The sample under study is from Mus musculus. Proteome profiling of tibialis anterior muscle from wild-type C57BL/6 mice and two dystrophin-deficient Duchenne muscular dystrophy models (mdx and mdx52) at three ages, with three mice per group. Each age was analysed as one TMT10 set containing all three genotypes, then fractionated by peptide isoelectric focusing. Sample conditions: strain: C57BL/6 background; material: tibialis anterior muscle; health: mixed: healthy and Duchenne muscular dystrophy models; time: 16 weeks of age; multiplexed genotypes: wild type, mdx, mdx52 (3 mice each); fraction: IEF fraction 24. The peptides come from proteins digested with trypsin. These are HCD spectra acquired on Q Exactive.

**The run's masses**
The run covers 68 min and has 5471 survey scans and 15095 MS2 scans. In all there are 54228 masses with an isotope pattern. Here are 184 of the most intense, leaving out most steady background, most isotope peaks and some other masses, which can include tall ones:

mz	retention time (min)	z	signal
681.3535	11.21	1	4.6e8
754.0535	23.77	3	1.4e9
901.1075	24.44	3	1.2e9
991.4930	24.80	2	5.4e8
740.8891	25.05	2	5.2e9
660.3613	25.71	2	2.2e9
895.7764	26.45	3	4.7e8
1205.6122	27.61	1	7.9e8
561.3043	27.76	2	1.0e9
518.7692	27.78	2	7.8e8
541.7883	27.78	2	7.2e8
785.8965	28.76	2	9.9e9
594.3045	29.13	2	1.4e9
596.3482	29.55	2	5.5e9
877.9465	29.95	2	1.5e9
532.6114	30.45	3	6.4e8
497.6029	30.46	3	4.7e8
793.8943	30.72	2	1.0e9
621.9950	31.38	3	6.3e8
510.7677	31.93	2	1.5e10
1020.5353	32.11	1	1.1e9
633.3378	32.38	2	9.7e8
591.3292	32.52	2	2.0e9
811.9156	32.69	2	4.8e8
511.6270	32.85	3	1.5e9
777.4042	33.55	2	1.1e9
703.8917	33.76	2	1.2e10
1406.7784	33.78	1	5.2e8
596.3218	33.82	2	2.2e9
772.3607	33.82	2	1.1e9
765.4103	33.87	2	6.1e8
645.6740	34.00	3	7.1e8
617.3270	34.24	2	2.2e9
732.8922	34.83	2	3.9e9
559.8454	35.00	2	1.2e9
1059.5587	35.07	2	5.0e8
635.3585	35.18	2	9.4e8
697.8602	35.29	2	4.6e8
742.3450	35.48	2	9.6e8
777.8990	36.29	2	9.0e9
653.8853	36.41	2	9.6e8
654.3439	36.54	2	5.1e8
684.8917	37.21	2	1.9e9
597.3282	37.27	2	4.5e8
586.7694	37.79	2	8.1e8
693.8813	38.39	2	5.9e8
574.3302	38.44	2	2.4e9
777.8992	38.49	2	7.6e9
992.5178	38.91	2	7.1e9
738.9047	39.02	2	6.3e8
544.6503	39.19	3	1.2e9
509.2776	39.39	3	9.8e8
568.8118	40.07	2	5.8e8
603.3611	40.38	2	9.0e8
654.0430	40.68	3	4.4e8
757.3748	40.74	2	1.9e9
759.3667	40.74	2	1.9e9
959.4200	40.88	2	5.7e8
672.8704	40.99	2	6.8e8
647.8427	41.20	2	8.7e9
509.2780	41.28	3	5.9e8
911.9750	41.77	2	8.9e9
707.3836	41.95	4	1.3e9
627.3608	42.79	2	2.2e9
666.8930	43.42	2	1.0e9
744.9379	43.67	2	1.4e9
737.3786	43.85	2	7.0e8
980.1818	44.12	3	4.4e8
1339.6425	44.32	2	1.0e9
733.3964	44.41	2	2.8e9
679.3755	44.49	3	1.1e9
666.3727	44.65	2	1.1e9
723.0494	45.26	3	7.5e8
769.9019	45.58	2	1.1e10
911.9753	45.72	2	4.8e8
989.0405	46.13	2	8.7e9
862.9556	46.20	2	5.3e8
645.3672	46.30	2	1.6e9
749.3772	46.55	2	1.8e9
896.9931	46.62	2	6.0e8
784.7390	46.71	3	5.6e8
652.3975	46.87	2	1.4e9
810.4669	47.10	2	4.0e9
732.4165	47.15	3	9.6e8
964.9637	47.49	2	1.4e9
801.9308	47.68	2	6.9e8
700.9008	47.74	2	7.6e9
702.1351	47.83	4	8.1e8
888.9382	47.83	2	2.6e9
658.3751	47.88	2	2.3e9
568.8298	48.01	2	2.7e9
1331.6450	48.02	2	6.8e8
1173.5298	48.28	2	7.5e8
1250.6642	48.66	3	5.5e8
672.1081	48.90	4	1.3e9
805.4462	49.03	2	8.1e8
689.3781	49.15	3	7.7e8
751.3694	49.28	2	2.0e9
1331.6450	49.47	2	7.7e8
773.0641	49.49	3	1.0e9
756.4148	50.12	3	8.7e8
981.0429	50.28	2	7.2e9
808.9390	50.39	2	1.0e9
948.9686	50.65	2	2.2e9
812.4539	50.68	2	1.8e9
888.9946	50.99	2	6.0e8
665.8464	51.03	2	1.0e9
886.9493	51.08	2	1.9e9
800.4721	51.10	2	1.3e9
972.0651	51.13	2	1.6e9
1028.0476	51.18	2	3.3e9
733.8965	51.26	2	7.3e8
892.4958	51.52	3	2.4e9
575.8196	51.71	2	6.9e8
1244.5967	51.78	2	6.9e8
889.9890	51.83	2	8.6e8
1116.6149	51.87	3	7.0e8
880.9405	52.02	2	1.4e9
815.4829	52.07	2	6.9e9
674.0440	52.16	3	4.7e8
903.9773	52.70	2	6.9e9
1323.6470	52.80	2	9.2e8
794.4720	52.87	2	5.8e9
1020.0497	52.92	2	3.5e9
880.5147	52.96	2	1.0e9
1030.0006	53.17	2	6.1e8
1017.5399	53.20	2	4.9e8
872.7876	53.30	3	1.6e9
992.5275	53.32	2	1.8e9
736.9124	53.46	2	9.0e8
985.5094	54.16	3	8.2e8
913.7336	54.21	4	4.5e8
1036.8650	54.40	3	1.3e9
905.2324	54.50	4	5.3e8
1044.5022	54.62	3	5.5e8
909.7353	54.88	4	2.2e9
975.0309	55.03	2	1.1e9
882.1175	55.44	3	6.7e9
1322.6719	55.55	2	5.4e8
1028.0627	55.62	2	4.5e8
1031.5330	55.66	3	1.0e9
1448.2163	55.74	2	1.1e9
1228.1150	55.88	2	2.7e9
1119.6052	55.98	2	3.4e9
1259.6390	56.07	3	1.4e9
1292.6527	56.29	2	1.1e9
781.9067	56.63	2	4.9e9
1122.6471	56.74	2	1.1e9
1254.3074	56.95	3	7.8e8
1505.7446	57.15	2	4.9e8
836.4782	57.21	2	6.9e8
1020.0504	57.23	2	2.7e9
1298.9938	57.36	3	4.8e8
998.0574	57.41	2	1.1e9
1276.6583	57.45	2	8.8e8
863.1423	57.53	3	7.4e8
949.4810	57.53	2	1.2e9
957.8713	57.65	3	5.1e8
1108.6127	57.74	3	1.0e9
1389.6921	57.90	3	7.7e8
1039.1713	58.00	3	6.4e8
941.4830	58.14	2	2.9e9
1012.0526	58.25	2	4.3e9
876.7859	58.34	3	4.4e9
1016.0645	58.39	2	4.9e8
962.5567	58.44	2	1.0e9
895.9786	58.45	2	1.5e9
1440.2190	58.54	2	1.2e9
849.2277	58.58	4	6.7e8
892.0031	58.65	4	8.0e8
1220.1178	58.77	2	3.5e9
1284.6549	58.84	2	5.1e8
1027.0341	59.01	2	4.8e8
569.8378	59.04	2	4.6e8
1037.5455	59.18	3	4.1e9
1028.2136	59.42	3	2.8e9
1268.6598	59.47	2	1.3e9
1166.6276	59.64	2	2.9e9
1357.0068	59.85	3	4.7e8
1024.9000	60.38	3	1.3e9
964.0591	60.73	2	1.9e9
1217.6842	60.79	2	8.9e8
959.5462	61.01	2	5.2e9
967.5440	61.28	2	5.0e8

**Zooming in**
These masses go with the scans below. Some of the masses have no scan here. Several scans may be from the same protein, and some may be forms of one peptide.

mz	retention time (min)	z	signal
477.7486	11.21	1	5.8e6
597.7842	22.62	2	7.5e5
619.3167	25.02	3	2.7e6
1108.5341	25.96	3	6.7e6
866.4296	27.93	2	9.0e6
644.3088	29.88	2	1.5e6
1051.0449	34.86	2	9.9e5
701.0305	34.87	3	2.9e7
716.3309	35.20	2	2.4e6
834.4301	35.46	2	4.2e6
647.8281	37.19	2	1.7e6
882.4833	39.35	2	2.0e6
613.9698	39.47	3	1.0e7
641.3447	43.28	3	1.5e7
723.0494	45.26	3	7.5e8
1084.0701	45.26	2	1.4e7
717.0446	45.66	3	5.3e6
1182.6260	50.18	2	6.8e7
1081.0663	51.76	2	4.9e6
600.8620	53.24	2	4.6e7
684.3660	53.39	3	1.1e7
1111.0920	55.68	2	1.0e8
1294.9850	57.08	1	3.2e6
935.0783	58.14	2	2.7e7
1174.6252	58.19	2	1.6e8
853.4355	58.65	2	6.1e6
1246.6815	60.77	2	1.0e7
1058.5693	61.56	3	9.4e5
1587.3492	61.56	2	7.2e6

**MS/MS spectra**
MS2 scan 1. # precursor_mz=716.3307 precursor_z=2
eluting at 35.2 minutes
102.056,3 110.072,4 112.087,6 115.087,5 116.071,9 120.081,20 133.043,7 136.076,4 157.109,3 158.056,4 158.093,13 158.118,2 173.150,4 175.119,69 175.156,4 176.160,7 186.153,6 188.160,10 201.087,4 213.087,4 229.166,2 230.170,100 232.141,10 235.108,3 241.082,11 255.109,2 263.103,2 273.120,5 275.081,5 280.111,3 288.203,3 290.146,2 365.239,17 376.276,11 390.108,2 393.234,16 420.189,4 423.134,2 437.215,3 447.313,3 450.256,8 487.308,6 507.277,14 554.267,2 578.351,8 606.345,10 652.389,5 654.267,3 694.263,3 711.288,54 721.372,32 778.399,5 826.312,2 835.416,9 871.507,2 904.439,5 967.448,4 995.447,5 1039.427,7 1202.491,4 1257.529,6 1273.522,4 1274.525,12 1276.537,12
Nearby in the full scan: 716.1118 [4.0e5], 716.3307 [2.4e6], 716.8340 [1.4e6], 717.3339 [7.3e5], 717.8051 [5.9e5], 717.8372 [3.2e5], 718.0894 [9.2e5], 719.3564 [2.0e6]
Interpreted peaks: y1+ at 175.119 | y2+ at 290.146 | y3+ at 437.215 | y5+ at 654.267 | y6+ at 711.288 | y7+ at 826.312 | y10+ at 1039.427 | b1+ at 393.234 | b2+ at 450.256 | b3+ at 507.277 | b4+ at 606.345 | b5+ at 721.372 | b6+ at 778.399 | b7+ at 835.416 | b8+ at 995.447 | y1-H2O+ at 157.109 | y1-NH3+ at 158.093 | y2-NH3+ at 273.120 | y3-NH3+ at 420.189 | y6-NH3+ at 694.263 | a1+ at 365.239 | a4+ at 578.351 | a8+ at 967.448 | internal FD-CO at 235.108 | internal FD at 263.103 | internal GGC(+57.02) at 275.081 | internal DGGC(+57.02) at 390.108 | internal C(+57.02)FD at 423.134 | imm. R-NH3 at 112.087 | imm. F at 120.081 | imm. C(cam) at 133.043 | imm. Y at 136.076 | whole tag at 230.170
Peptide: (+229.16)-YGGVDGGC(+57.02)FDR
Assignment confidence: 99%

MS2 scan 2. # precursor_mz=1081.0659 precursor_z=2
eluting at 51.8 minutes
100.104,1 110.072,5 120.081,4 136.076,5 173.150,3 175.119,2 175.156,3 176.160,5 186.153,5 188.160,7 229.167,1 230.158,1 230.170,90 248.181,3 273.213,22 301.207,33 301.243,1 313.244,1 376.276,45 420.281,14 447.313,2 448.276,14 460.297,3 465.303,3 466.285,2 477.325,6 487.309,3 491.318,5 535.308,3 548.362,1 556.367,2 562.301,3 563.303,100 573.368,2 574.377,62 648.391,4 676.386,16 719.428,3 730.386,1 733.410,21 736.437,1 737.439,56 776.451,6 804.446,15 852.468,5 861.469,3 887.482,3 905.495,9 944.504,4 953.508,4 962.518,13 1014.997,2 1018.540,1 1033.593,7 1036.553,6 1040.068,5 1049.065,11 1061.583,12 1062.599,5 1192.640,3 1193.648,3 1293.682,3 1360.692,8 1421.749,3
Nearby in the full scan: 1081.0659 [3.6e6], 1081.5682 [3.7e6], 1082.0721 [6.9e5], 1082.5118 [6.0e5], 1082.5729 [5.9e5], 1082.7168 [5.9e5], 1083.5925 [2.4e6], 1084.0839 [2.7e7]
Interpreted peaks: y1+ at 376.276 | y2+ at 477.325 | y3+ at 574.377 | y4+ at 737.439 | y5+ at 852.468 | y6+ at 953.508 | b1+ at 301.207 | b2+ at 448.276 | b3+ at 563.303 | b4+ at 676.386 | b5+ at 733.410 | b6+ at 804.446 | b7+ at 905.495 | b8+ at 962.518 | b9+ at 1061.583 | y2-NH3+ at 460.297 | y3-H2O+ at 556.367 | y4-H2O+ at 719.428 | y7-CH4SO+ at 1036.553 | y9-CH4SO+ at 1192.640 | y10-CH4SO+ at 1293.682 | y12-CH4SO+ at 1421.749 | b7-H2O+ at 887.482 | b8-H2O+ at 944.504 | b12-CH4SO+ at 1360.692 | a1+ at 273.213 | a2+ at 420.281 | a3+ at 535.308 | a4+ at 648.391 | a6+ at 776.451 | a9+ at 1033.593 | prec-CH4SO++ at 1049.065 | imm. F at 120.081 | imm. Y at 136.076 | whole tag at 230.170 | y9-CH4SO+ isotope at 1193.648
Peptide: (+229.16)-AFDLGATGVM(+15.99)TDYPTK(+229.16)
Assignment confidence: 99%

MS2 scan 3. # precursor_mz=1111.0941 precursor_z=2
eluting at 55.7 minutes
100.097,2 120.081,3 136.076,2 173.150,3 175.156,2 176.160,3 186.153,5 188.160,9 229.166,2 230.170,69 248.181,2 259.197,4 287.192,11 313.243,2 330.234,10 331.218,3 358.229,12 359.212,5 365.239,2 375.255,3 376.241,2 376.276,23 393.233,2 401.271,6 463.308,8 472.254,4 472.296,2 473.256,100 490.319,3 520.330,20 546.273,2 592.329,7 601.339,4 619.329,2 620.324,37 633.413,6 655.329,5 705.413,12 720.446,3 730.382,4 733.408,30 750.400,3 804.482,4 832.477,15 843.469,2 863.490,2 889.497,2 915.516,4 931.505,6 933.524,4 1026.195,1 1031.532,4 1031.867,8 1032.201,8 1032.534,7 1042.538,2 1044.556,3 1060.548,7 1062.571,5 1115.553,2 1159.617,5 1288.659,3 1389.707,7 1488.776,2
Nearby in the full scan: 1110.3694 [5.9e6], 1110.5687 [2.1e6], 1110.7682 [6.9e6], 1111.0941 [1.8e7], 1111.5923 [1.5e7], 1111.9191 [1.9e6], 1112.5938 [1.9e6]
Interpreted peaks: y1+ at 376.276 | y2+ at 463.308 | y3+ at 520.330 | y4+ at 633.413 | y5+ at 720.446 | y8+ at 931.505 | y9+ at 1060.548 | y10+ at 1159.617 | y11+ at 1288.659 | y12+ at 1389.707 | y13+ at 1488.776 | b1+ at 287.192 | b2+ at 358.229 | b3+ at 473.256 | b4+ at 620.324 | b5+ at 733.408 | b6+ at 832.477 | b7+ at 933.524 | b8+ at 1062.571 | y9-H2O+ at 1042.538 | b7-H2O+ at 915.516 | b8-H2O+ at 1044.556 | a1+ at 259.197 | a2+ at 330.234 | a4+ at 592.329 | a5+ at 705.413 | a6+ at 804.482 | imm. F at 120.081 | whole tag at 230.170
Peptide: (+229.16)-GADFLVTEVEN(-17.03)GGSLGSK(+229.16)
Assignment confidence: 70%

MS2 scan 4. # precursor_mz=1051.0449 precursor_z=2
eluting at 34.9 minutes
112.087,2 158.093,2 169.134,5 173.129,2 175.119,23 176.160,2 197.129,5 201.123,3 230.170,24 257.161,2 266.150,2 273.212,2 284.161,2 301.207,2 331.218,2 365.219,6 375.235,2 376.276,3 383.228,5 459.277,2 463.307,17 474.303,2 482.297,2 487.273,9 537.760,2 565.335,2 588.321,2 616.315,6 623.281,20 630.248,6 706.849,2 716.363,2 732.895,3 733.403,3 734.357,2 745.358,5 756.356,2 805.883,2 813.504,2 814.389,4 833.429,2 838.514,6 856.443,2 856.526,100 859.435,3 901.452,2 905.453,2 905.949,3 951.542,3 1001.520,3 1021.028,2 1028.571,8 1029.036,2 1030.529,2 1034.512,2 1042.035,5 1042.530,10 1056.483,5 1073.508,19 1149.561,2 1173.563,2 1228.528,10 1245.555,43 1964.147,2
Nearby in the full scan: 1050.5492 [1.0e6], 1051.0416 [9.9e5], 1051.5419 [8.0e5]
Interpreted peaks: y1+ at 175.119 | y3+ at 375.235 | y4+ at 474.303 | y8+ at 856.526 | y10+ at 1028.571 | b1+ at 301.207 | b3+ at 487.273 | b4+ at 616.315 | b5+ at 745.358 | b6+ at 901.452 | b8+ at 1073.508 | b10+ at 1245.555 | b10++ at 623.281 | b14++ at 814.389 | y1-NH3+ at 158.093 | y2-NH3+ at 257.161 | y8-H2O+ at 838.514 | b8-NH3+ at 1056.483 | b10-NH3+ at 1228.528 | b14-NH3++ at 805.883 | b16-H2O++ at 905.453 | a1+ at 273.212 | a3+ at 459.277 | a4+ at 588.321 | prec-H2O++ at 1042.035 | prec-NH3++ at 1042.530 | internal PV-CO at 169.134 | internal VT-CO at 173.129 | internal PV at 197.129 | internal VT at 201.123 | internal PVS-H2O at 266.150 | internal PVS at 284.161 | internal PVSV at 383.228 | internal PVSVV at 482.297 | imm. R-NH3 at 112.087 | whole tag at 230.170 | b16-H2O++ isotope at 905.949
Peptide: (+229.16)-AGEEERGDGDPVSVVTVR
Assignment confidence: 99%

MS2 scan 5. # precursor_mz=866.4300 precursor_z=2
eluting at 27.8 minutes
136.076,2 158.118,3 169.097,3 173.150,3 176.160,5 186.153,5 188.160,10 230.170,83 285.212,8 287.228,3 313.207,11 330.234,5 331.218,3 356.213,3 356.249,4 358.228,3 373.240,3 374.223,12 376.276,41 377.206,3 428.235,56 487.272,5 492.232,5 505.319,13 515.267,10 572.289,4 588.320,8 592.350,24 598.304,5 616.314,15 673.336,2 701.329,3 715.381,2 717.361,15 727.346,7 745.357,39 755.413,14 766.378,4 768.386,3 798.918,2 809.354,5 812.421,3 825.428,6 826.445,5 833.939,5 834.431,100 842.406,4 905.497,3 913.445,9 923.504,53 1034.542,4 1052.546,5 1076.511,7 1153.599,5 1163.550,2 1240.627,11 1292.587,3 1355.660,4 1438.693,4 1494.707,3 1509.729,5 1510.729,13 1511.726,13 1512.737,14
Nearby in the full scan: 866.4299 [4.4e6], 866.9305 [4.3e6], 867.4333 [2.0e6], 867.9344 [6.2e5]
Interpreted peaks: y1+ at 376.276 | y2+ at 505.319 | y3+ at 592.350 | y4+ at 755.413 | y5+ at 826.445 | y6+ at 923.504 | y7+ at 1052.546 | y8+ at 1153.599 | y9+ at 1240.627 | y10+ at 1355.660 | b1+ at 377.206 | b2+ at 492.232 | b5+ at 809.354 | y6-H2O+ at 905.497 | y7-H2O+ at 1034.542 | b2-CH4SO+ at 428.235 | b3-CH4SO+ at 515.267 | b4-CH4SO+ at 616.314 | b5-CH4SO+ at 745.357 | b6-CH4SO+ at 842.406 | b7-CH4SO+ at 913.445 | b8-CH4SO+ at 1076.511 | b10-CH4SO+ at 1292.587 | prec-CH4SO++ at 834.431 | imm. Y at 136.076 | whole tag at 230.170
Peptide: (+229.16)-M(+15.99)DSTEPAYSEK(+229.16)
Assignment confidence: 99%

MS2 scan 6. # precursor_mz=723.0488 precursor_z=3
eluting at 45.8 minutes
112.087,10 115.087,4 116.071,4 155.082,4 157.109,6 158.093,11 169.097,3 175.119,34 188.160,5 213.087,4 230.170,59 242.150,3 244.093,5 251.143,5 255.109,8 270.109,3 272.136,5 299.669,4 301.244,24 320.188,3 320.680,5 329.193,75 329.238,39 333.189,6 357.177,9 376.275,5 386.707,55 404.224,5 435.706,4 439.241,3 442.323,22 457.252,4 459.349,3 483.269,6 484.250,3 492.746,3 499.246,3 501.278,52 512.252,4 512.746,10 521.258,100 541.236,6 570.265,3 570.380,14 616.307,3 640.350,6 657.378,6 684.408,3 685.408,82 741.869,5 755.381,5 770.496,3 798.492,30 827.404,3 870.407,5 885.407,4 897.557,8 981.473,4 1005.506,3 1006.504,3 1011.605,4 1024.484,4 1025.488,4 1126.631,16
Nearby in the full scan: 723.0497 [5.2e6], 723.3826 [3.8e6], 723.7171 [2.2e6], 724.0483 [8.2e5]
Interpreted peaks: y1+ at 175.119 | y3+ at 333.189 | y4+ at 404.224 | y5+ at 501.278 | y5++ at 251.143 | y6+ at 657.378 | y6++ at 329.193 | y7++ at 386.707 | y9++ at 492.746 | y10++ at 521.258 | y14++ at 741.869 | b1+ at 329.238 | b2+ at 442.323 | b3+ at 570.380 | b4+ at 685.408 | b5+ at 798.492 | b6+ at 897.557 | b7+ at 1011.605 | b8+ at 1126.631 | y1-H2O+ at 157.109 | y1-NH3+ at 158.093 | y5-H2O+ at 483.269 | y5-NH3+ at 484.250 | y6-NH3+ at 640.350 | y6-H2O++ at 320.188 | y6-NH3++ at 320.680 | y7-NH3+ at 755.381 | y8-NH3+ at 870.407 | y8-NH3++ at 435.706 | y10-NH3+ at 1024.484 | y10-H2O++ at 512.252 | y10-NH3++ at 512.746 | a1+ at 301.244 | a5+ at 770.496 | internal GP at 155.082 | internal PA at 169.097 | internal PD at 213.087 | internal LQ at 242.150 | internal QD at 244.093 | internal DGP at 270.109 | internal DR at 272.136 | internal LQD at 357.177 | imm. R-NH3 at 112.087 | whole tag at 230.170 | y10-NH3+ isotope at 1025.488
Peptide: (+229.16)-VLQDLVNDGPDDRPAGTR
Assignment confidence: 99%

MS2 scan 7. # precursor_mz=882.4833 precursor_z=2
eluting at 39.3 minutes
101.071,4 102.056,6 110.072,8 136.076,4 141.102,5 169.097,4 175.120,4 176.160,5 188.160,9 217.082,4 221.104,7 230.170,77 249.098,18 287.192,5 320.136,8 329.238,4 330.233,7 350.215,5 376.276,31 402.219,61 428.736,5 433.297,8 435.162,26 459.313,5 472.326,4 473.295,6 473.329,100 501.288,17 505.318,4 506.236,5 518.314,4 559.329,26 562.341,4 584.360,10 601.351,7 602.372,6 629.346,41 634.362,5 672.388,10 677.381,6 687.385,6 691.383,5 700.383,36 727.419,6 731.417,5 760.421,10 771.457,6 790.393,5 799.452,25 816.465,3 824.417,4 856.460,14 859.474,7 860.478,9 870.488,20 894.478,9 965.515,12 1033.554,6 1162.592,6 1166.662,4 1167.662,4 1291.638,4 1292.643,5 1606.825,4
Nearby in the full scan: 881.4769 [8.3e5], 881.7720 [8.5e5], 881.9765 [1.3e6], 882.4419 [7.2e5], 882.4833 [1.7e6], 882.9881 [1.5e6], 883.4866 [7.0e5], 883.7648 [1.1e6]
Interpreted peaks: y1+ at 376.276 | y2+ at 473.329 | y3+ at 602.372 | y4+ at 731.417 | y5+ at 894.478 | y6+ at 965.515 | b1+ at 287.192 | b2+ at 402.219 | b3+ at 501.288 | b4+ at 629.346 | b5+ at 700.383 | b6+ at 799.452 | b7+ at 870.488 | b8+ at 1033.554 | b9+ at 1162.592 | b10+ at 1291.638 | y3-H2O+ at 584.360 | a3+ at 473.295 | a4+ at 601.351 | a5+ at 672.388 | a6+ at 771.457 | imm. Q at 101.071 | imm. E at 102.056 | imm. Y at 136.076 | whole tag at 230.170 | b10+ isotope at 1292.643
Peptide: (+229.16)-GDVQAVAYEEPK(+229.16)
Assignment confidence: 99%

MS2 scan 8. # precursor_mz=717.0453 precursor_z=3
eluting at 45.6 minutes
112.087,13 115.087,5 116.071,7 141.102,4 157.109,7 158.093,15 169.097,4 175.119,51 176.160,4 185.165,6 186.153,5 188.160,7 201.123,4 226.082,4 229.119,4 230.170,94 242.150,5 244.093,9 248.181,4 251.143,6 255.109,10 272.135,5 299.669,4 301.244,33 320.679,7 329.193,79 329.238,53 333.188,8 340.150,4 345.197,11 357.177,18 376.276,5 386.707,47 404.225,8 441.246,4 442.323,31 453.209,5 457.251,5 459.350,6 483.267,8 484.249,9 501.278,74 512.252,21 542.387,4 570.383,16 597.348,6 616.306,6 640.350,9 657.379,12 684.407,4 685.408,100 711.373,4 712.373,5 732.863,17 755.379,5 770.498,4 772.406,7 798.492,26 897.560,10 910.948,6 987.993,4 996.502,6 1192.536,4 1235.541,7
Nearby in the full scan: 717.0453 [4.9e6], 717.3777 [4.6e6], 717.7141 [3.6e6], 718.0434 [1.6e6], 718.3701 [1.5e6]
Compared with scan 6, this peptide measures about 18.01 Da lighter. Shared peaks include that scan's y1+, y3+, y4+, y5+, y5++, y6+, y6++ and y7++. Moved by the same mass, divided by the ion's charge: scan 6's y10++ to 512.252, y14++ to 732.863.
Interpreted peaks: y1+ at 175.119 | y3+ at 333.188 | y4+ at 404.225 | y5+ at 501.278 | y5++ at 251.143 | y6+ at 657.379 | y6++ at 329.193 | y7+ at 772.406 | y7++ at 386.707 | y10++ at 512.252 | y14++ at 732.863 | y17++ at 910.948 | b1+ at 329.238 | b2+ at 442.323 | b3+ at 570.383 | b4+ at 685.408 | b5+ at 798.492 | b6+ at 897.560 | y1-H2O+ at 157.109 | y1-NH3+ at 158.093 | y5-H2O+ at 483.267 | y5-NH3+ at 484.249 | y6-NH3+ at 640.350 | y6-NH3++ at 320.679 | y7-NH3+ at 755.379 | y12-NH3+ at 1235.541 | a1+ at 301.244 | a3+ at 542.387 | a5+ at 770.498 | prec-NH3+++ at 711.373 | internal PA-CO at 141.102 | internal PA at 169.097 | internal DL-CO at 201.123 | internal DL at 229.119 | internal LQ at 242.150 | internal QD at 244.093 | internal DR at 272.135 | internal LQD at 357.177 | imm. R-NH3 at 112.087 | whole tag at 230.170
Peptide: (+229.16)-VLQDLVNDGPD(-18.01)DRPAGTR
Assignment confidence: 85%

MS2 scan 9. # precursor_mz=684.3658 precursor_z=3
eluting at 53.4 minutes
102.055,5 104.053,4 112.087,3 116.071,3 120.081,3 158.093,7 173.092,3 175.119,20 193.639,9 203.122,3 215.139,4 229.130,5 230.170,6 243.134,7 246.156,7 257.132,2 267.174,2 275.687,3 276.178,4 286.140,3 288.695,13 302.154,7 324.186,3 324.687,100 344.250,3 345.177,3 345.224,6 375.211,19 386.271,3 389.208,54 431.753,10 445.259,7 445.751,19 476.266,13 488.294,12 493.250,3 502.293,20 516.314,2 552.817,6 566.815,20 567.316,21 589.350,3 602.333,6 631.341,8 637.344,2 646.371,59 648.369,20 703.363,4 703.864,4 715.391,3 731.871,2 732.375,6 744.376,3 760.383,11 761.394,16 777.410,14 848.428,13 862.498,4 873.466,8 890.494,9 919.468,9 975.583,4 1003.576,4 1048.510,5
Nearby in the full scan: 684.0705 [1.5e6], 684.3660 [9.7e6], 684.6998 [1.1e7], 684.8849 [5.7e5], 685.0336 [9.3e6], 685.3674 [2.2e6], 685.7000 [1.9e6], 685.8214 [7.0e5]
Interpreted peaks: y1+ at 175.119 | y2+ at 246.156 | y3+ at 345.224 | y4+ at 476.266 | y5+ at 589.350 | y6+ at 646.371 | y7+ at 761.394 | y8+ at 848.428 | y9+ at 919.468 | y10+ at 1048.510 | b1+ at 386.271 | b1++ at 193.639 | b2++ at 267.174 | b3+ at 648.369 | b3++ at 324.687 | b4+ at 777.410 | b4++ at 389.208 | b5+ at 890.494 | b5++ at 445.751 | b6+ at 1003.576 | b6++ at 502.293 | b7++ at 566.815 | b8++ at 602.333 | b10++ at 703.363 | b11++ at 731.871 | y1-NH3+ at 158.093 | y2-NH3+ at 229.130 | y7-NH3+ at 744.376 | b2-NH3+ at 516.314 | b3-NH3+ at 631.341 | b4-NH3+ at 760.383 | b5-NH3+ at 873.466 | a5+ at 862.498 | a6+ at 975.583 | internal EI-CO at 215.139 | internal EI at 243.134 | internal DGI at 286.140 | internal GIM at 302.154 | imm. E at 102.055 | imm. M at 104.053 | imm. R-NH3 at 112.087 | imm. F at 120.081 | whole tag at 230.170 | b7++ isotope at 567.316 | b10++ isotope at 703.864
Peptide: (+229.16)-RFDEILEASDGIMVAR
Assignment confidence: 99%

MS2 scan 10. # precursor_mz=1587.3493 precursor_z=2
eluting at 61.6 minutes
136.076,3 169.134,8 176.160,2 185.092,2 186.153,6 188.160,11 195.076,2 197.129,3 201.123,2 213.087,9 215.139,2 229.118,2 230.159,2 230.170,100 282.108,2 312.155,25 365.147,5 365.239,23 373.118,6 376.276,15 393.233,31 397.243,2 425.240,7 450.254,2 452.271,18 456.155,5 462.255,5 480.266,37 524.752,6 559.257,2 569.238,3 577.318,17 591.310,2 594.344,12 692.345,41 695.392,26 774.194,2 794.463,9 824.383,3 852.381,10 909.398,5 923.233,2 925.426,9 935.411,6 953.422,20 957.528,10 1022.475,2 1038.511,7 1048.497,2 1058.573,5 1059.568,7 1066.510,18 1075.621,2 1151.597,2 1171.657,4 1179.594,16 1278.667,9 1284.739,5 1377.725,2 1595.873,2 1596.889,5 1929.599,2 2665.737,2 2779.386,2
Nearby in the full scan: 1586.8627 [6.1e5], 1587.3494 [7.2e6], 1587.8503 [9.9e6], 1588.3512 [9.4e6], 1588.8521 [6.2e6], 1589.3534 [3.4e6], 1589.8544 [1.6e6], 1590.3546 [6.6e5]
Interpreted peaks: y1+ at 376.276 | y2+ at 594.344 | y3+ at 695.392 | y4+ at 794.463 | y5+ at 957.528 | y6+ at 1058.573 | y7+ at 1171.657 | y8+ at 1284.739 | b1+ at 393.233 | b2+ at 480.266 | b3+ at 577.318 | b4+ at 692.345 | b5+ at 852.381 | b6+ at 953.422 | b7+ at 1066.510 | b8+ at 1179.594 | b9+ at 1278.667 | b10+ at 1377.725 | b2-H2O+ at 462.255 | b6-H2O+ at 935.411 | b7-H2O+ at 1048.497 | a1+ at 365.239 | a2+ at 452.271 | a5+ at 824.383 | a6+ at 925.426 | a7+ at 1038.511 | a8+ at 1151.597 | internal PV-CO at 169.134 | internal SP at 185.092 | internal PV at 197.129 | internal VT at 201.123 | internal PD at 213.087 | internal TI at 215.139 | internal DI at 229.118 | internal PVD at 312.155 | internal PDC(+57.02) at 373.118 | internal PVDI at 425.240 | imm. Y at 136.076 | whole tag at 230.170
Peptide: (+229.16)-YSPDC(+57.02)TIIVVSNPVDILTYVTW(+31.99)K(+229.16)
Assignment confidence: 90%

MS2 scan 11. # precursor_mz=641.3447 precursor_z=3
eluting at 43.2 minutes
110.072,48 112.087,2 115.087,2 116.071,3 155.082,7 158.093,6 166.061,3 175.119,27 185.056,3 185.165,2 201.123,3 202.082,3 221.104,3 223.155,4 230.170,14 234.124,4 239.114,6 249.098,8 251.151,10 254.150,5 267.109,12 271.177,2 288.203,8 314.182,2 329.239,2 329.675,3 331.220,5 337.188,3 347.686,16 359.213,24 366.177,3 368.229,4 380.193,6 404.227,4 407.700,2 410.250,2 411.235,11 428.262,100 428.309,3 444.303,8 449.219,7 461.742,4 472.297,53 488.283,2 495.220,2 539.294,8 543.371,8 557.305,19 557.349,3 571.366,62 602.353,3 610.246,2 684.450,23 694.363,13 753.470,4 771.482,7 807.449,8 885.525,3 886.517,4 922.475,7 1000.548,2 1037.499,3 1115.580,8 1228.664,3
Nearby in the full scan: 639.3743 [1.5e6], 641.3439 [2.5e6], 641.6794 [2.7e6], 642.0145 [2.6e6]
Interpreted peaks: y1+ at 175.119 | y4+ at 428.262 | y5+ at 557.305 | y6+ at 694.363 | y6++ at 347.686 | y7+ at 807.449 | y7++ at 404.227 | y8+ at 922.475 | y8++ at 461.742 | y9+ at 1037.499 | b1+ at 359.213 | b2+ at 472.297 | b3+ at 571.366 | b4+ at 684.450 | b5+ at 771.482 | b6+ at 885.525 | b7+ at 1000.548 | b8+ at 1115.580 | b9+ at 1228.664 | y1-NH3+ at 158.093 | y3-NH3+ at 314.182 | y4-H2O+ at 410.250 | y4-NH3+ at 411.235 | y5-H2O+ at 539.294 | b5-H2O+ at 753.470 | a1+ at 331.220 | a2+ at 444.303 | a3+ at 543.371 | internal PG at 155.082 | internal LS at 201.123 | internal SN at 202.082 | internal LH-CO at 223.155 | internal HE-CO at 239.114 | internal HE-H2O at 249.098 | internal LH at 251.151 | internal PGV at 254.150 | internal HE at 267.109 | internal DLH at 366.177 | internal LHE at 380.193 | internal DLHE at 495.220 | imm. H at 110.072 | imm. R-NH3 at 112.087 | whole tag at 230.170
Peptide: (+229.16)-ELVLSNN(+0.98)DLHEPGVR
Assignment confidence: 98%

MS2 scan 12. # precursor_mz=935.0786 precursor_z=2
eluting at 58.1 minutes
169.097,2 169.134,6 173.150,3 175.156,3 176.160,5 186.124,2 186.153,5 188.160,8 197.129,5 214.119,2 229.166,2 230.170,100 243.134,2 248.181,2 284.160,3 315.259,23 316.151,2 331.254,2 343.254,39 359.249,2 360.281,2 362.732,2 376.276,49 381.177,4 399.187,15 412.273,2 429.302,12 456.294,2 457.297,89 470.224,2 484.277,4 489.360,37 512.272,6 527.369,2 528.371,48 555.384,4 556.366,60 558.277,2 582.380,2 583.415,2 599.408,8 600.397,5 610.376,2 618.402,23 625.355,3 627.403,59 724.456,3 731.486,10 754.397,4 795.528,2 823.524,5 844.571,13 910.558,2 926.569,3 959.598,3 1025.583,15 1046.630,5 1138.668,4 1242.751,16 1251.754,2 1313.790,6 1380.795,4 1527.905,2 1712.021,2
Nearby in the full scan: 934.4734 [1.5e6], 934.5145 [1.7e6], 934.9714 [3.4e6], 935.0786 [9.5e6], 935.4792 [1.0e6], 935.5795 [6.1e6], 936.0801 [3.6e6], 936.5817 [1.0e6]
Interpreted peaks: y1+ at 376.276 | y2+ at 489.360 | y3+ at 618.402 | y4+ at 731.486 | y5+ at 844.571 | y6+ at 959.598 | y7+ at 1046.630 | y9+ at 1242.751 | y10+ at 1313.790 | b1+ at 343.254 | b2+ at 457.297 | b3+ at 556.366 | b4+ at 627.403 | b5+ at 724.456 | b6+ at 823.524 | b7+ at 910.558 | b8+ at 1025.583 | b9+ at 1138.668 | b10+ at 1251.754 | b11+ at 1380.795 | y1-NH3+ at 359.249 | y3-H2O+ at 600.397 | b4-NH3+ at 610.376 | a1+ at 315.259 | a2+ at 429.302 | a3+ at 528.371 | a4+ at 599.408 | a6+ at 795.528 | prec-NH3++ at 926.569 | internal AP at 169.097 | internal PV-CO at 169.134 | internal NV-CO at 186.124 | internal PV at 197.129 | internal NV at 214.119 | internal IE at 243.134 | internal PVS at 284.160 | internal SDI at 316.151 | internal PVSD at 399.187 | internal PVSDI at 512.272 | internal PVSDII at 625.355 | whole tag at 230.170
Peptide: (+229.16)-LNVAPVSDIIEIK(+229.16)
Assignment confidence: 99%

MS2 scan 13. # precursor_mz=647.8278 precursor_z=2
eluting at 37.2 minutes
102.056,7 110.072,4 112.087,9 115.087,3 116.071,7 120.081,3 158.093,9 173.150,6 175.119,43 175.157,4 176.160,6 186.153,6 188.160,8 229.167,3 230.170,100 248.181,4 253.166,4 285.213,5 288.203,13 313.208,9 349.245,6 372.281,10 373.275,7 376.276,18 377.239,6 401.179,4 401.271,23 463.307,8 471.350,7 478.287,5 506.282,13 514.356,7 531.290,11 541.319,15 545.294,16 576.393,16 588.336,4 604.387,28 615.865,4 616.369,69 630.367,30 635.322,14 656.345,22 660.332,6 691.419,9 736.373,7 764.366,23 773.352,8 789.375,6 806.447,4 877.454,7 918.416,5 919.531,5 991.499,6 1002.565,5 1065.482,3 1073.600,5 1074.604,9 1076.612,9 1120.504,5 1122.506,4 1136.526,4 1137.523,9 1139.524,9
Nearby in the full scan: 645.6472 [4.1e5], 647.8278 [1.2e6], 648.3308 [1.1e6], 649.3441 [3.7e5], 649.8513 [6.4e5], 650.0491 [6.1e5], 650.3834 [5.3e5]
Interpreted peaks: y1+ at 175.119 | y4+ at 531.290 | y5+ at 660.332 | y6+ at 789.375 | y7+ at 918.416 | b1+ at 377.239 | b2+ at 506.282 | b3+ at 635.322 | b4+ at 764.366 | b5+ at 877.454 | b6+ at 991.499 | y1-NH3+ at 158.093 | y3-NH3+ at 401.179 | a1+ at 349.245 | a2+ at 478.287 | a4+ at 736.373 | imm. E at 102.056 | imm. R-NH3 at 112.087 | imm. F at 120.081 | whole tag at 230.170
Peptide: (+229.16)-FEEELNER
Assignment confidence: 99%

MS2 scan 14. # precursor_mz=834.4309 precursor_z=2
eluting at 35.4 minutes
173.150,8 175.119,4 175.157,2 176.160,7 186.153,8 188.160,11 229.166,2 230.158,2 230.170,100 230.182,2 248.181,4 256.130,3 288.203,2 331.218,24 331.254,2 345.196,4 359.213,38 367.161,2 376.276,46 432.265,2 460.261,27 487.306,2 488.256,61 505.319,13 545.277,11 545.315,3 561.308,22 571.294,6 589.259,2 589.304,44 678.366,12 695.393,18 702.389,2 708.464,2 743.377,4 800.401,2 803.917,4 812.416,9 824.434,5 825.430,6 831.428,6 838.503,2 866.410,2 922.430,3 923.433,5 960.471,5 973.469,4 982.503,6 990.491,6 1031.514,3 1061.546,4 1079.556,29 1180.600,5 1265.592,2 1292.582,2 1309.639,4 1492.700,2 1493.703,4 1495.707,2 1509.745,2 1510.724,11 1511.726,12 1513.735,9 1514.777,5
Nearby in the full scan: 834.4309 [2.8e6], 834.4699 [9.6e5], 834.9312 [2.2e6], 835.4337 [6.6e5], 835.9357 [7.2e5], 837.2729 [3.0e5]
Interpreted peaks: y1+ at 376.276 | y2+ at 505.319 | y3+ at 695.393 | y4+ at 824.434 | y6+ at 982.503 | y7+ at 1079.556 | y8+ at 1180.600 | y9+ at 1309.639 | b1+ at 359.213 | b2+ at 488.256 | b3+ at 589.304 | b5+ at 743.377 | b7+ at 973.469 | b9+ at 1292.582 | y2-H2O+ at 487.306 | y3-NH3+ at 678.366 | y7-H2O+ at 1061.546 | b3-H2O+ at 571.294 | a1+ at 331.218 | a2+ at 460.261 | a3+ at 561.308 | prec-H2O++ at 825.430 | internal TPG at 256.130 | whole tag at 230.170
Peptide: (+229.16)-EETPGTEW(+3.99)EK(+229.16)
Assignment confidence: 90%

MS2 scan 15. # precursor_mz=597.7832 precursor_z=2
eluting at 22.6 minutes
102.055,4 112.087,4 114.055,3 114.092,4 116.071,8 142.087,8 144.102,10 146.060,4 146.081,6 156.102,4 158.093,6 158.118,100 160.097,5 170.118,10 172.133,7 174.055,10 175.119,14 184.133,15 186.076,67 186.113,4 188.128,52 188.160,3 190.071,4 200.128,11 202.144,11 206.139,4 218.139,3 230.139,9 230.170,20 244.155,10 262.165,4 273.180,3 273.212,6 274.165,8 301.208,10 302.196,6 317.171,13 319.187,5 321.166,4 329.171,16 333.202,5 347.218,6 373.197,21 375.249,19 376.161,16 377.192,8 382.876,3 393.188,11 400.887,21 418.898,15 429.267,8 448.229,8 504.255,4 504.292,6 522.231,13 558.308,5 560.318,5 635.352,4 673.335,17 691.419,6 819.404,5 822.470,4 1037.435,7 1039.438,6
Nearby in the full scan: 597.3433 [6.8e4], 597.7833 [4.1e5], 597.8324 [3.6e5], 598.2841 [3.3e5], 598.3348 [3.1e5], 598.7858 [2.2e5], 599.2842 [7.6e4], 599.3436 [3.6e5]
Interpreted peaks: y1+ at 175.119 | y2+ at 393.188 | y3+ at 522.231 | b1+ at 301.208 | b2+ at 429.267 | b3+ at 558.308 | b4+ at 673.335 | y1-NH3+ at 158.093 | y2-NH3+ at 376.161 | a1+ at 273.212 | imm. E at 102.055 | imm. R-NH3 at 112.087 | whole tag at 230.170
Peptide: (+229.16)-AQEDEW(+31.99)R
Assignment confidence: 40%

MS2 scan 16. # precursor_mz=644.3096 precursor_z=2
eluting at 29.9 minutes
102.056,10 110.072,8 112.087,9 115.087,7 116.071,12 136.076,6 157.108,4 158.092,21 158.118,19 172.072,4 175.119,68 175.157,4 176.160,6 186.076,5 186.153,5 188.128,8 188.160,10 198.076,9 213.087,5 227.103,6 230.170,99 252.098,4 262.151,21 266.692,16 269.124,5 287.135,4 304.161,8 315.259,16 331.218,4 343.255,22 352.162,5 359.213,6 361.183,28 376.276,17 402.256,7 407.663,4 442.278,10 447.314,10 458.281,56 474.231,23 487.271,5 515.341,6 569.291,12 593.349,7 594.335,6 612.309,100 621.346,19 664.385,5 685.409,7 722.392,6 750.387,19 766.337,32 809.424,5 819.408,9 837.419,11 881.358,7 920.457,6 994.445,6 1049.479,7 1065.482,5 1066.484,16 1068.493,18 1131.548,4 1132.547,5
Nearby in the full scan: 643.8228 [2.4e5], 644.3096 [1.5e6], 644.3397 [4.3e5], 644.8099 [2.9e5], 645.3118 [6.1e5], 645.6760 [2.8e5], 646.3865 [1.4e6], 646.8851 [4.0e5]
Interpreted peaks: y1+ at 175.119 | y2+ at 304.161 | b1+ at 343.255 | b2+ at 458.281 | b3+ at 621.346 | b4+ at 750.387 | b5+ at 837.419 | y1-H2O+ at 157.108 | y1-NH3+ at 158.092 | y2-NH3+ at 287.135 | y4-CH4SO+ at 474.231 | y6-CH4SO+ at 766.337 | y7-CH4SO+ at 881.358 | b5-H2O+ at 819.408 | b6-CH4SO+ at 920.457 | a1+ at 315.259 | a3+ at 593.349 | a4+ at 722.392 | a5+ at 809.424 | prec-CH4SO++ at 612.309 | imm. E at 102.056 | imm. R-NH3 at 112.087 | imm. Y at 136.076 | whole tag at 230.170
Peptide: (+229.16)-LDYESM(+15.99)ER
Assignment confidence: 99%

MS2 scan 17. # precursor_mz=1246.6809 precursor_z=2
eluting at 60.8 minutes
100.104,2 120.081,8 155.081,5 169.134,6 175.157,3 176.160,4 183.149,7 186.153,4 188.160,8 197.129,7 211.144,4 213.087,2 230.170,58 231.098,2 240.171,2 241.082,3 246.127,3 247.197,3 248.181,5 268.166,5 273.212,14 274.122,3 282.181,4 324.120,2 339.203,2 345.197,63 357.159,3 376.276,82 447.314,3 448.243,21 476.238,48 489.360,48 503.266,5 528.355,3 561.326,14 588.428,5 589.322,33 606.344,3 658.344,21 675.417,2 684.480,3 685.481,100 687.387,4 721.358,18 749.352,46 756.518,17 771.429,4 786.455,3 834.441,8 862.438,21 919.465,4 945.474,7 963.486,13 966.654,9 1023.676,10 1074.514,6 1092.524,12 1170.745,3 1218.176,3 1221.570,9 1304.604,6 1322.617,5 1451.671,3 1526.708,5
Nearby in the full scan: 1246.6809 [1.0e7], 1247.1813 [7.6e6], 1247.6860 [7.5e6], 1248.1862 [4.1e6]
Interpreted peaks: y1+ at 376.276 | y2+ at 489.360 | y3+ at 588.428 | y4+ at 685.481 | y5+ at 756.518 | y7+ at 966.654 | y8+ at 1023.676 | y9+ at 1170.745 | b1+ at 345.197 | b2+ at 476.238 | b3+ at 589.322 | b4+ at 749.352 | b5+ at 862.438 | b6+ at 963.486 | b7+ at 1092.524 | b8+ at 1221.570 | b9+ at 1322.617 | b11+ at 1526.708 | b6-H2O+ at 945.474 | b7-H2O+ at 1074.514 | b9-H2O+ at 1304.604 | b10-H2O+ at 1451.671 | a2+ at 448.243 | a3+ at 561.326 | a4+ at 721.358 | a5+ at 834.441 | internal GP at 155.081 | internal PV-CO at 169.134 | internal PL-CO at 183.149 | internal PV at 197.129 | internal PL at 211.144 | internal TE-H2O at 213.087 | internal TE at 231.098 | internal LC(+57.02)-CO at 246.127 | internal GPL at 268.166 | internal LC(+57.02) at 274.122 | internal PLA at 282.181 | internal GPLA at 339.203 | imm. F at 120.081 | whole tag at 230.170
Peptide: (+229.16)-DMLC(+57.02)ITEETFGPLAPVIK(+229.16)
Assignment confidence: 99%

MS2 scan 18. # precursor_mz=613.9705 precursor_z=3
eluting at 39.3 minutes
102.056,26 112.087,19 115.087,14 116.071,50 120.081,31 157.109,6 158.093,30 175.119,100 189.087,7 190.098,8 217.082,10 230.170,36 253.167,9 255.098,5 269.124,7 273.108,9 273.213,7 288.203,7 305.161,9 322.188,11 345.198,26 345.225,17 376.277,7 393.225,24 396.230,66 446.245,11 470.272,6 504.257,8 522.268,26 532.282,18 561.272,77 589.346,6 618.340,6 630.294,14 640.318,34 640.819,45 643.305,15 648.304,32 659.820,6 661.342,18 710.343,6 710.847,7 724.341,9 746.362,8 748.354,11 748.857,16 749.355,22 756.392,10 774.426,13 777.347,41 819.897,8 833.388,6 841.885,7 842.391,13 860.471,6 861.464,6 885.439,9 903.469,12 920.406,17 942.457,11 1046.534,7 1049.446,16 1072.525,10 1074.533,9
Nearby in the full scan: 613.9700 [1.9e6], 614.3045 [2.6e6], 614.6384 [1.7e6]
Interpreted peaks: y1+ at 175.119 | y2+ at 322.188 | y3+ at 393.225 | y4+ at 522.268 | y6++ at 396.230 | y8++ at 532.282 | y10++ at 640.318 | y12++ at 748.354 | b1+ at 345.198 | b2+ at 446.245 | b3+ at 561.272 | b4+ at 648.304 | b5+ at 777.347 | b6+ at 920.406 | b7+ at 1049.446 | b9++ at 659.820 | b10++ at 724.341 | b12++ at 833.388 | y1-H2O+ at 157.109 | y1-NH3+ at 158.093 | y2-NH3+ at 305.161 | y4-H2O+ at 504.257 | y5-NH3+ at 661.342 | y6-NH3+ at 774.426 | y7-NH3+ at 903.469 | y8-NH3+ at 1046.534 | b4-H2O+ at 630.294 | a5+ at 749.355 | internal TD-CO at 189.087 | internal TD at 217.082 | internal EE(+14.02)-H2O at 255.098 | internal EE(+14.02) at 273.108 | internal IREA at 470.272 | imm. E at 102.056 | imm. R-NH3 at 112.087 | imm. F at 120.081 | whole tag at 230.170 | y10++ isotope at 640.819 | y12++ isotope at 748.857
Peptide: (+229.16)-DTDSEE(+14.02)EIREAFR
Assignment confidence: 90%

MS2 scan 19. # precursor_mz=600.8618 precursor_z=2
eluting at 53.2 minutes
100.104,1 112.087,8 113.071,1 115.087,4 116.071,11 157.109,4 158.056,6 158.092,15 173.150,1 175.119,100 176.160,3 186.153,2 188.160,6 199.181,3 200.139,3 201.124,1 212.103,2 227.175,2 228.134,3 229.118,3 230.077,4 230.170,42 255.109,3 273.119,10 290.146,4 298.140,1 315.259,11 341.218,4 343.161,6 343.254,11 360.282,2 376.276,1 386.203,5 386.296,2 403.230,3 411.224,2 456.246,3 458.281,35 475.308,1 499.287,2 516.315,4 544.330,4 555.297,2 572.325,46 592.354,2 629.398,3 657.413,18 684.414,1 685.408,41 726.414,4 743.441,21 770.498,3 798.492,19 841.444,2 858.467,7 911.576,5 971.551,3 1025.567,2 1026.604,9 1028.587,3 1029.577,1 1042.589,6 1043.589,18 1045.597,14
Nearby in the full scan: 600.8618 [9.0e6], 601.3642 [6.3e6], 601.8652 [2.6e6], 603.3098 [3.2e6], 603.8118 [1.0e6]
Interpreted peaks: y1+ at 175.119 | y2+ at 290.146 | y3+ at 403.230 | y4+ at 516.315 | y5+ at 629.398 | y6+ at 743.441 | y7+ at 858.467 | b1+ at 343.254 | b2+ at 458.281 | b3+ at 572.325 | b4+ at 685.408 | b5+ at 798.492 | b6+ at 911.576 | b7+ at 1026.604 | y1-H2O+ at 157.109 | y1-NH3+ at 158.092 | y2-NH3+ at 273.119 | y3-NH3+ at 386.203 | y4-NH3+ at 499.287 | y6-NH3+ at 726.414 | y7-NH3+ at 841.444 | b3-NH3+ at 555.297 | a1+ at 315.259 | a3+ at 544.330 | a4+ at 657.413 | a5+ at 770.498 | prec-NH3++ at 592.354 | internal IL-CO at 199.181 | internal NI-CO at 200.139 | internal LD-CO at 201.124 | internal IL at 227.175 | internal NI at 228.134 | internal LD at 229.118 | internal DN at 230.077 | internal NIL at 341.218 | internal DNI at 343.161 | internal DNIL at 456.246 | imm. R-NH3 at 112.087 | whole tag at 230.170
Peptide: (+229.16)-LDNILLDR
Assignment confidence: 99%

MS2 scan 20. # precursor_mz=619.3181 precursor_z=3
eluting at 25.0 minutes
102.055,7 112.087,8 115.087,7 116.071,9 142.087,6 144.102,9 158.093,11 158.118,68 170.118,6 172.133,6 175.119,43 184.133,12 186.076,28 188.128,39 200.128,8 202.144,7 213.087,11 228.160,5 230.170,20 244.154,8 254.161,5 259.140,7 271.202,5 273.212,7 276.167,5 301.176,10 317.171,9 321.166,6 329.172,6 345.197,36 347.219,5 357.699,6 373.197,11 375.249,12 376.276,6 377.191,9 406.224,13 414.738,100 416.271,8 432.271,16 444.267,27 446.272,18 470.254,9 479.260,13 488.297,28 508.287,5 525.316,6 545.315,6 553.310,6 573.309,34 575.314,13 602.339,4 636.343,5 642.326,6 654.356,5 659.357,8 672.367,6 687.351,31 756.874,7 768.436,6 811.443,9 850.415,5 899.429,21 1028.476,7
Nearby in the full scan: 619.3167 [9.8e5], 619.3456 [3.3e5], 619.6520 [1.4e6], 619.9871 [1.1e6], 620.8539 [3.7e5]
Interpreted peaks: y1+ at 175.119 | y2+ at 276.167 | y4+ at 446.272 | y5+ at 575.314 | y7++ at 414.738 | y8++ at 479.260 | y11++ at 642.326 | b1+ at 345.197 | b2+ at 444.267 | b3+ at 573.309 | b4+ at 687.351 | b6+ at 899.429 | b7+ at 1028.476 | y1-NH3+ at 158.093 | y2-NH3+ at 259.140 | y6-NH3++ at 357.699 | y7-NH3+ at 811.443 | y7-NH3++ at 406.224 | y8-H2O++ at 470.254 | a2+ at 416.271 | a3+ at 545.315 | a4+ at 659.357 | internal PD at 213.087 | internal PR at 254.161 | internal PREGI at 553.310 | internal PREGIT at 654.356 | imm. E at 102.055 | imm. R-NH3 at 112.087 | whole tag at 230.170
Peptide: (+229.16)-DVENPDEPREGITR
Assignment confidence: 99%

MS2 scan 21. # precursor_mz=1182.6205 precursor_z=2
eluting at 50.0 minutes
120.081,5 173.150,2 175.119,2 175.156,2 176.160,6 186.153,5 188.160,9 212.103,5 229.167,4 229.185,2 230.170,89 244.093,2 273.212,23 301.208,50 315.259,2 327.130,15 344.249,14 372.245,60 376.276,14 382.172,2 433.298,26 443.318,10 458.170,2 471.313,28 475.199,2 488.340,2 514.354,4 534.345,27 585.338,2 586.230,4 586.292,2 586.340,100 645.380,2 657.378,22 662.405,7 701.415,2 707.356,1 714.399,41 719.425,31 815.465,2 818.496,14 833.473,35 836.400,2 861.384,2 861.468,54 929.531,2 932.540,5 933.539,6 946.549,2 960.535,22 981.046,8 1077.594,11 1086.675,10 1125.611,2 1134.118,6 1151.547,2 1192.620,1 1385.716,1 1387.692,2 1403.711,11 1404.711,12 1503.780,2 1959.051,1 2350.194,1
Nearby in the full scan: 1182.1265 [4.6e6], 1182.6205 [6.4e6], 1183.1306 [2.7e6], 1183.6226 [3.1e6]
Interpreted peaks: y1+ at 376.276 | y2+ at 433.298 | y3+ at 534.345 | y4+ at 662.405 | y5+ at 719.425 | y6+ at 818.496 | y7+ at 946.549 | y8+ at 1077.594 | y9+ at 1192.620 | y11+ at 1404.711 | y12+ at 1503.780 | b1+ at 301.208 | b2+ at 372.245 | b3+ at 471.313 | b4+ at 586.340 | b5+ at 657.378 | b6+ at 714.399 | b7+ at 861.468 | b8+ at 960.535 | y4-NH3+ at 645.380 | y5-H2O+ at 701.415 | y7-NH3+ at 929.531 | a1+ at 273.212 | a2+ at 344.249 | a3+ at 443.318 | a7+ at 833.473 | a8+ at 932.540 | internal DAG at 244.093 | imm. F at 120.081 | whole tag at 230.170 | a8+ isotope at 933.539
Peptide: (+229.16)-AAVDAGFVPN(+0.98)DMQVGQTGK(+229.16)
Assignment confidence: 85%
Alternative assignments: (+229.16)-AAVDAGFVPNDMQVGQTGK(+229.16) isolated at M+1 (confidence 5%)
Deamidation and a 13C precursor both add about 1 Da.

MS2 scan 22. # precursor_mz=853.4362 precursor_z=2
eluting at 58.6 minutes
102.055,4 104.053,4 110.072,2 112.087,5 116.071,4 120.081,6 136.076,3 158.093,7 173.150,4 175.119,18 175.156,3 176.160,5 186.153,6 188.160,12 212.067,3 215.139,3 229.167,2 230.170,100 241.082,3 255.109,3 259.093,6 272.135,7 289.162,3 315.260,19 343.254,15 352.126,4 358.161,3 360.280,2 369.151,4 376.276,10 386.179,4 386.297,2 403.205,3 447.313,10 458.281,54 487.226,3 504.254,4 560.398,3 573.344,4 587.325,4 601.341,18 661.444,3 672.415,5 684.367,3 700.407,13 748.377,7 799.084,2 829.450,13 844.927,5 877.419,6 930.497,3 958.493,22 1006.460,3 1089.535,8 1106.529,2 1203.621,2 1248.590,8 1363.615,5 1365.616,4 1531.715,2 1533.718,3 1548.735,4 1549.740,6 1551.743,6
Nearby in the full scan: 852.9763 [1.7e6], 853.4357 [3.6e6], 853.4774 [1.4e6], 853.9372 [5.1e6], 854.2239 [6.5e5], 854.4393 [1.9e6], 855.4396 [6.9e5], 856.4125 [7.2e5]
Interpreted peaks: y1+ at 175.119 | y2+ at 289.162 | y3+ at 403.205 | y4+ at 504.254 | y6+ at 748.377 | y7+ at 877.419 | y8+ at 1006.460 | y10+ at 1248.590 | y11+ at 1363.615 | b1+ at 343.254 | b2+ at 458.281 | b3+ at 601.341 | b4+ at 700.407 | b5+ at 829.450 | b6+ at 958.493 | b7+ at 1089.535 | y1-NH3+ at 158.093 | y2-NH3+ at 272.135 | y3-NH3+ at 386.179 | y4-NH3+ at 487.226 | a1+ at 315.260 | a3+ at 573.344 | a4+ at 672.415 | a6+ at 930.497 | prec-NH3++ at 844.927 | internal LT at 215.139 | internal DE(+14.02)-H2O at 241.082 | internal DE(+14.02) at 259.093 | internal DE(+14.02)V at 358.161 | imm. E at 102.055 | imm. M at 104.053 | imm. R-NH3 at 112.087 | whole tag at 230.170
Peptide: (+229.16)-IDE(+14.02)VEEMLTNNR
Assignment confidence: 90%

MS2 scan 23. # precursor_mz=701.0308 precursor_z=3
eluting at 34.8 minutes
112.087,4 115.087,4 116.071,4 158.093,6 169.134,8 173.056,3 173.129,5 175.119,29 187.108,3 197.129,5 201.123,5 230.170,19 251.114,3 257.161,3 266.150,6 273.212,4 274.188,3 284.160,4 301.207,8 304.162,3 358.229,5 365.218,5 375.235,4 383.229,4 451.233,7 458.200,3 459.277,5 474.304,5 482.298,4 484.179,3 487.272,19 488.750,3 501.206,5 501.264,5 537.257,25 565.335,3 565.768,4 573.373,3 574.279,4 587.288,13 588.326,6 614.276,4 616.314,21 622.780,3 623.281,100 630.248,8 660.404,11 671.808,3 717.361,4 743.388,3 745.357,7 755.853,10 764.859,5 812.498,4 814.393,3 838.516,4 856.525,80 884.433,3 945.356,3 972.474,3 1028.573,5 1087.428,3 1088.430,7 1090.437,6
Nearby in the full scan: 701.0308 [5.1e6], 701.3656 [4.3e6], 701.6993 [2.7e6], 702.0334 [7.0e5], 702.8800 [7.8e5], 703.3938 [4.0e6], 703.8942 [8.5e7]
The same neutral mass as scan 4, in a different charge state and at about the same time. Shared peaks include scan 4's b5+, b10++, b14++, y1+, y3+, y4+, y8+ and y10+.
Interpreted peaks: y1+ at 175.119 | y2+ at 274.188 | y3+ at 375.235 | y4+ at 474.304 | y5+ at 573.373 | y6+ at 660.404 | y8+ at 856.525 | y10+ at 1028.573 | y14++ at 743.388 | b1+ at 301.207 | b2+ at 358.229 | b3+ at 487.272 | b4+ at 616.314 | b5+ at 745.357 | b6++ at 451.233 | b8++ at 537.257 | b9++ at 565.768 | b10++ at 623.281 | b11++ at 671.808 | b13++ at 764.859 | b14++ at 814.393 | y1-NH3+ at 158.093 | y2-NH3+ at 257.161 | y8-H2O+ at 838.516 | b6-NH3+ at 884.433 | b10-H2O++ at 614.276 | b13-H2O++ at 755.853 | a1+ at 273.212 | a3+ at 459.277 | a5+ at 717.361 | internal PV-CO at 169.134 | internal GD at 173.056 | internal VT-CO at 173.129 | internal VS at 187.108 | internal PV at 197.129 | internal VT at 201.123 | internal PVS-H2O at 266.150 | internal PVS at 284.160 | internal PVSV at 383.229 | internal ERGD at 458.200 | internal PVSVV at 482.298 | imm. R-NH3 at 112.087 | whole tag at 230.170
Peptide: (+229.16)-AGEEERGDGDPVSVVTVR
Assignment confidence: 99%

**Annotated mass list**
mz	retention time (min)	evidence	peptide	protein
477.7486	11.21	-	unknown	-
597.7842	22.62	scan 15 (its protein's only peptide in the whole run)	(+229.16)-AQEDEW(+31.99)R (only a guess)	Cox11, if the peptide is right (rests on one peptide)
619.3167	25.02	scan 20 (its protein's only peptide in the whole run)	(+229.16)-DVENPDEPREGITR	Rab3gap2 (rests on one peptide)
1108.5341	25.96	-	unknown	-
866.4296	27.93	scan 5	(+229.16)-M(+15.99)DSTEPAYSEK(+229.16)	Eef1a2
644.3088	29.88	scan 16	(+229.16)-LDYESM(+15.99)ER	Fhod1
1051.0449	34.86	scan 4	(+229.16)-AGEEERGDGDPVSVVTVR	Fhod1
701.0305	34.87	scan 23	(+229.16)-AGEEERGDGDPVSVVTVR	Fhod1
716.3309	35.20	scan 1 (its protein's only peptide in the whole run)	(+229.16)-YGGVDGGC(+57.02)FDR	Dcaf1 (rests on one peptide)
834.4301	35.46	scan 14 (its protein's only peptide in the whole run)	(+229.16)-EETPGTEW(+3.99)EK(+229.16)	Cltb (rests on one peptide)
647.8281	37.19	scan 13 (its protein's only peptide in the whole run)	(+229.16)-FEEELNER	Adcy2 (rests on one peptide)
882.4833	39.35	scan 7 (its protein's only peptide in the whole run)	(+229.16)-GDVQAVAYEEPK(+229.16)	Smad1 (rests on one peptide)
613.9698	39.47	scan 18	(+229.16)-DTDSEE(+14.02)EIREAFR	Calm1 (or a close relative)
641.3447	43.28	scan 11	(+229.16)-ELVLSNN(+0.98)DLHEPGVR	Rnh1
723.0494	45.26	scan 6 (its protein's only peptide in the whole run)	(+229.16)-VLQDLVNDGPDDRPAGTR	Pdlim3 (rests on one peptide)
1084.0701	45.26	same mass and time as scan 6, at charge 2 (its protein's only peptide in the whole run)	(+229.16)-VLQDLVNDGPDDRPAGTR	Pdlim3 (rests on one peptide)
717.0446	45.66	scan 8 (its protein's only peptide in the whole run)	(+229.16)-VLQDLVNDGPD(-18.01)DRPAGTR	Pdlim3 (rests on one peptide)
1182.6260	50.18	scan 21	(+229.16)-AAVDAGFVPN(+0.98)DMQVGQTGK(+229.16)	Etfa
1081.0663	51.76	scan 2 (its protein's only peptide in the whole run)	(+229.16)-AFDLGATGVM(+15.99)TDYPTK(+229.16)	Gdpd1 (rests on one peptide)
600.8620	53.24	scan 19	(+229.16)-LDNILLDR	Prkcq
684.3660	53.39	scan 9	(+229.16)-RFDEILEASDGIMVAR	Pkm
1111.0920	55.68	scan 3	(+229.16)-GADFLVTEVEN(-17.03)GGSLGSK(+229.16) (uncertain)	Pkm, if the peptide is right
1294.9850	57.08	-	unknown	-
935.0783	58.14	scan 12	(+229.16)-LNVAPVSDIIEIK(+229.16)	Etfa
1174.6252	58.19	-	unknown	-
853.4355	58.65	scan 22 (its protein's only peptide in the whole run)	(+229.16)-IDE(+14.02)VEEMLTNNR	Ndufs2 (rests on one peptide)
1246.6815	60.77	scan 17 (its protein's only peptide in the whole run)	(+229.16)-DMLC(+57.02)ITEETFGPLAPVIK(+229.16)	Aldh5a1 (rests on one peptide)
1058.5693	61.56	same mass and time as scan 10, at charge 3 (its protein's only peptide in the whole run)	(+229.16)-YSPDC(+57.02)TIIVVSNPVDILTYVTW(+31.99)K(+229.16)	Ldhb (rests on one peptide)
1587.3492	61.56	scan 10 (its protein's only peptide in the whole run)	(+229.16)-YSPDC(+57.02)TIIVVSNPVDILTYVTW(+31.99)K(+229.16)	Ldhb (rests on one peptide)

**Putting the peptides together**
- Scans 4, 16 and 23: 2 peptides of FH1/FH2 domain-containing protein 1 (Fhod1, Q6P9Q4). These scans cover residues 2-19 and 820-827 of its 1197 residues.
- Scans 12 and 21: 2 peptides of Electron transfer flavoprotein subunit alpha, mitochondrial (Etfa, Q99LC5). These scans cover residues 127-139 and 250-268 of its 333 residues.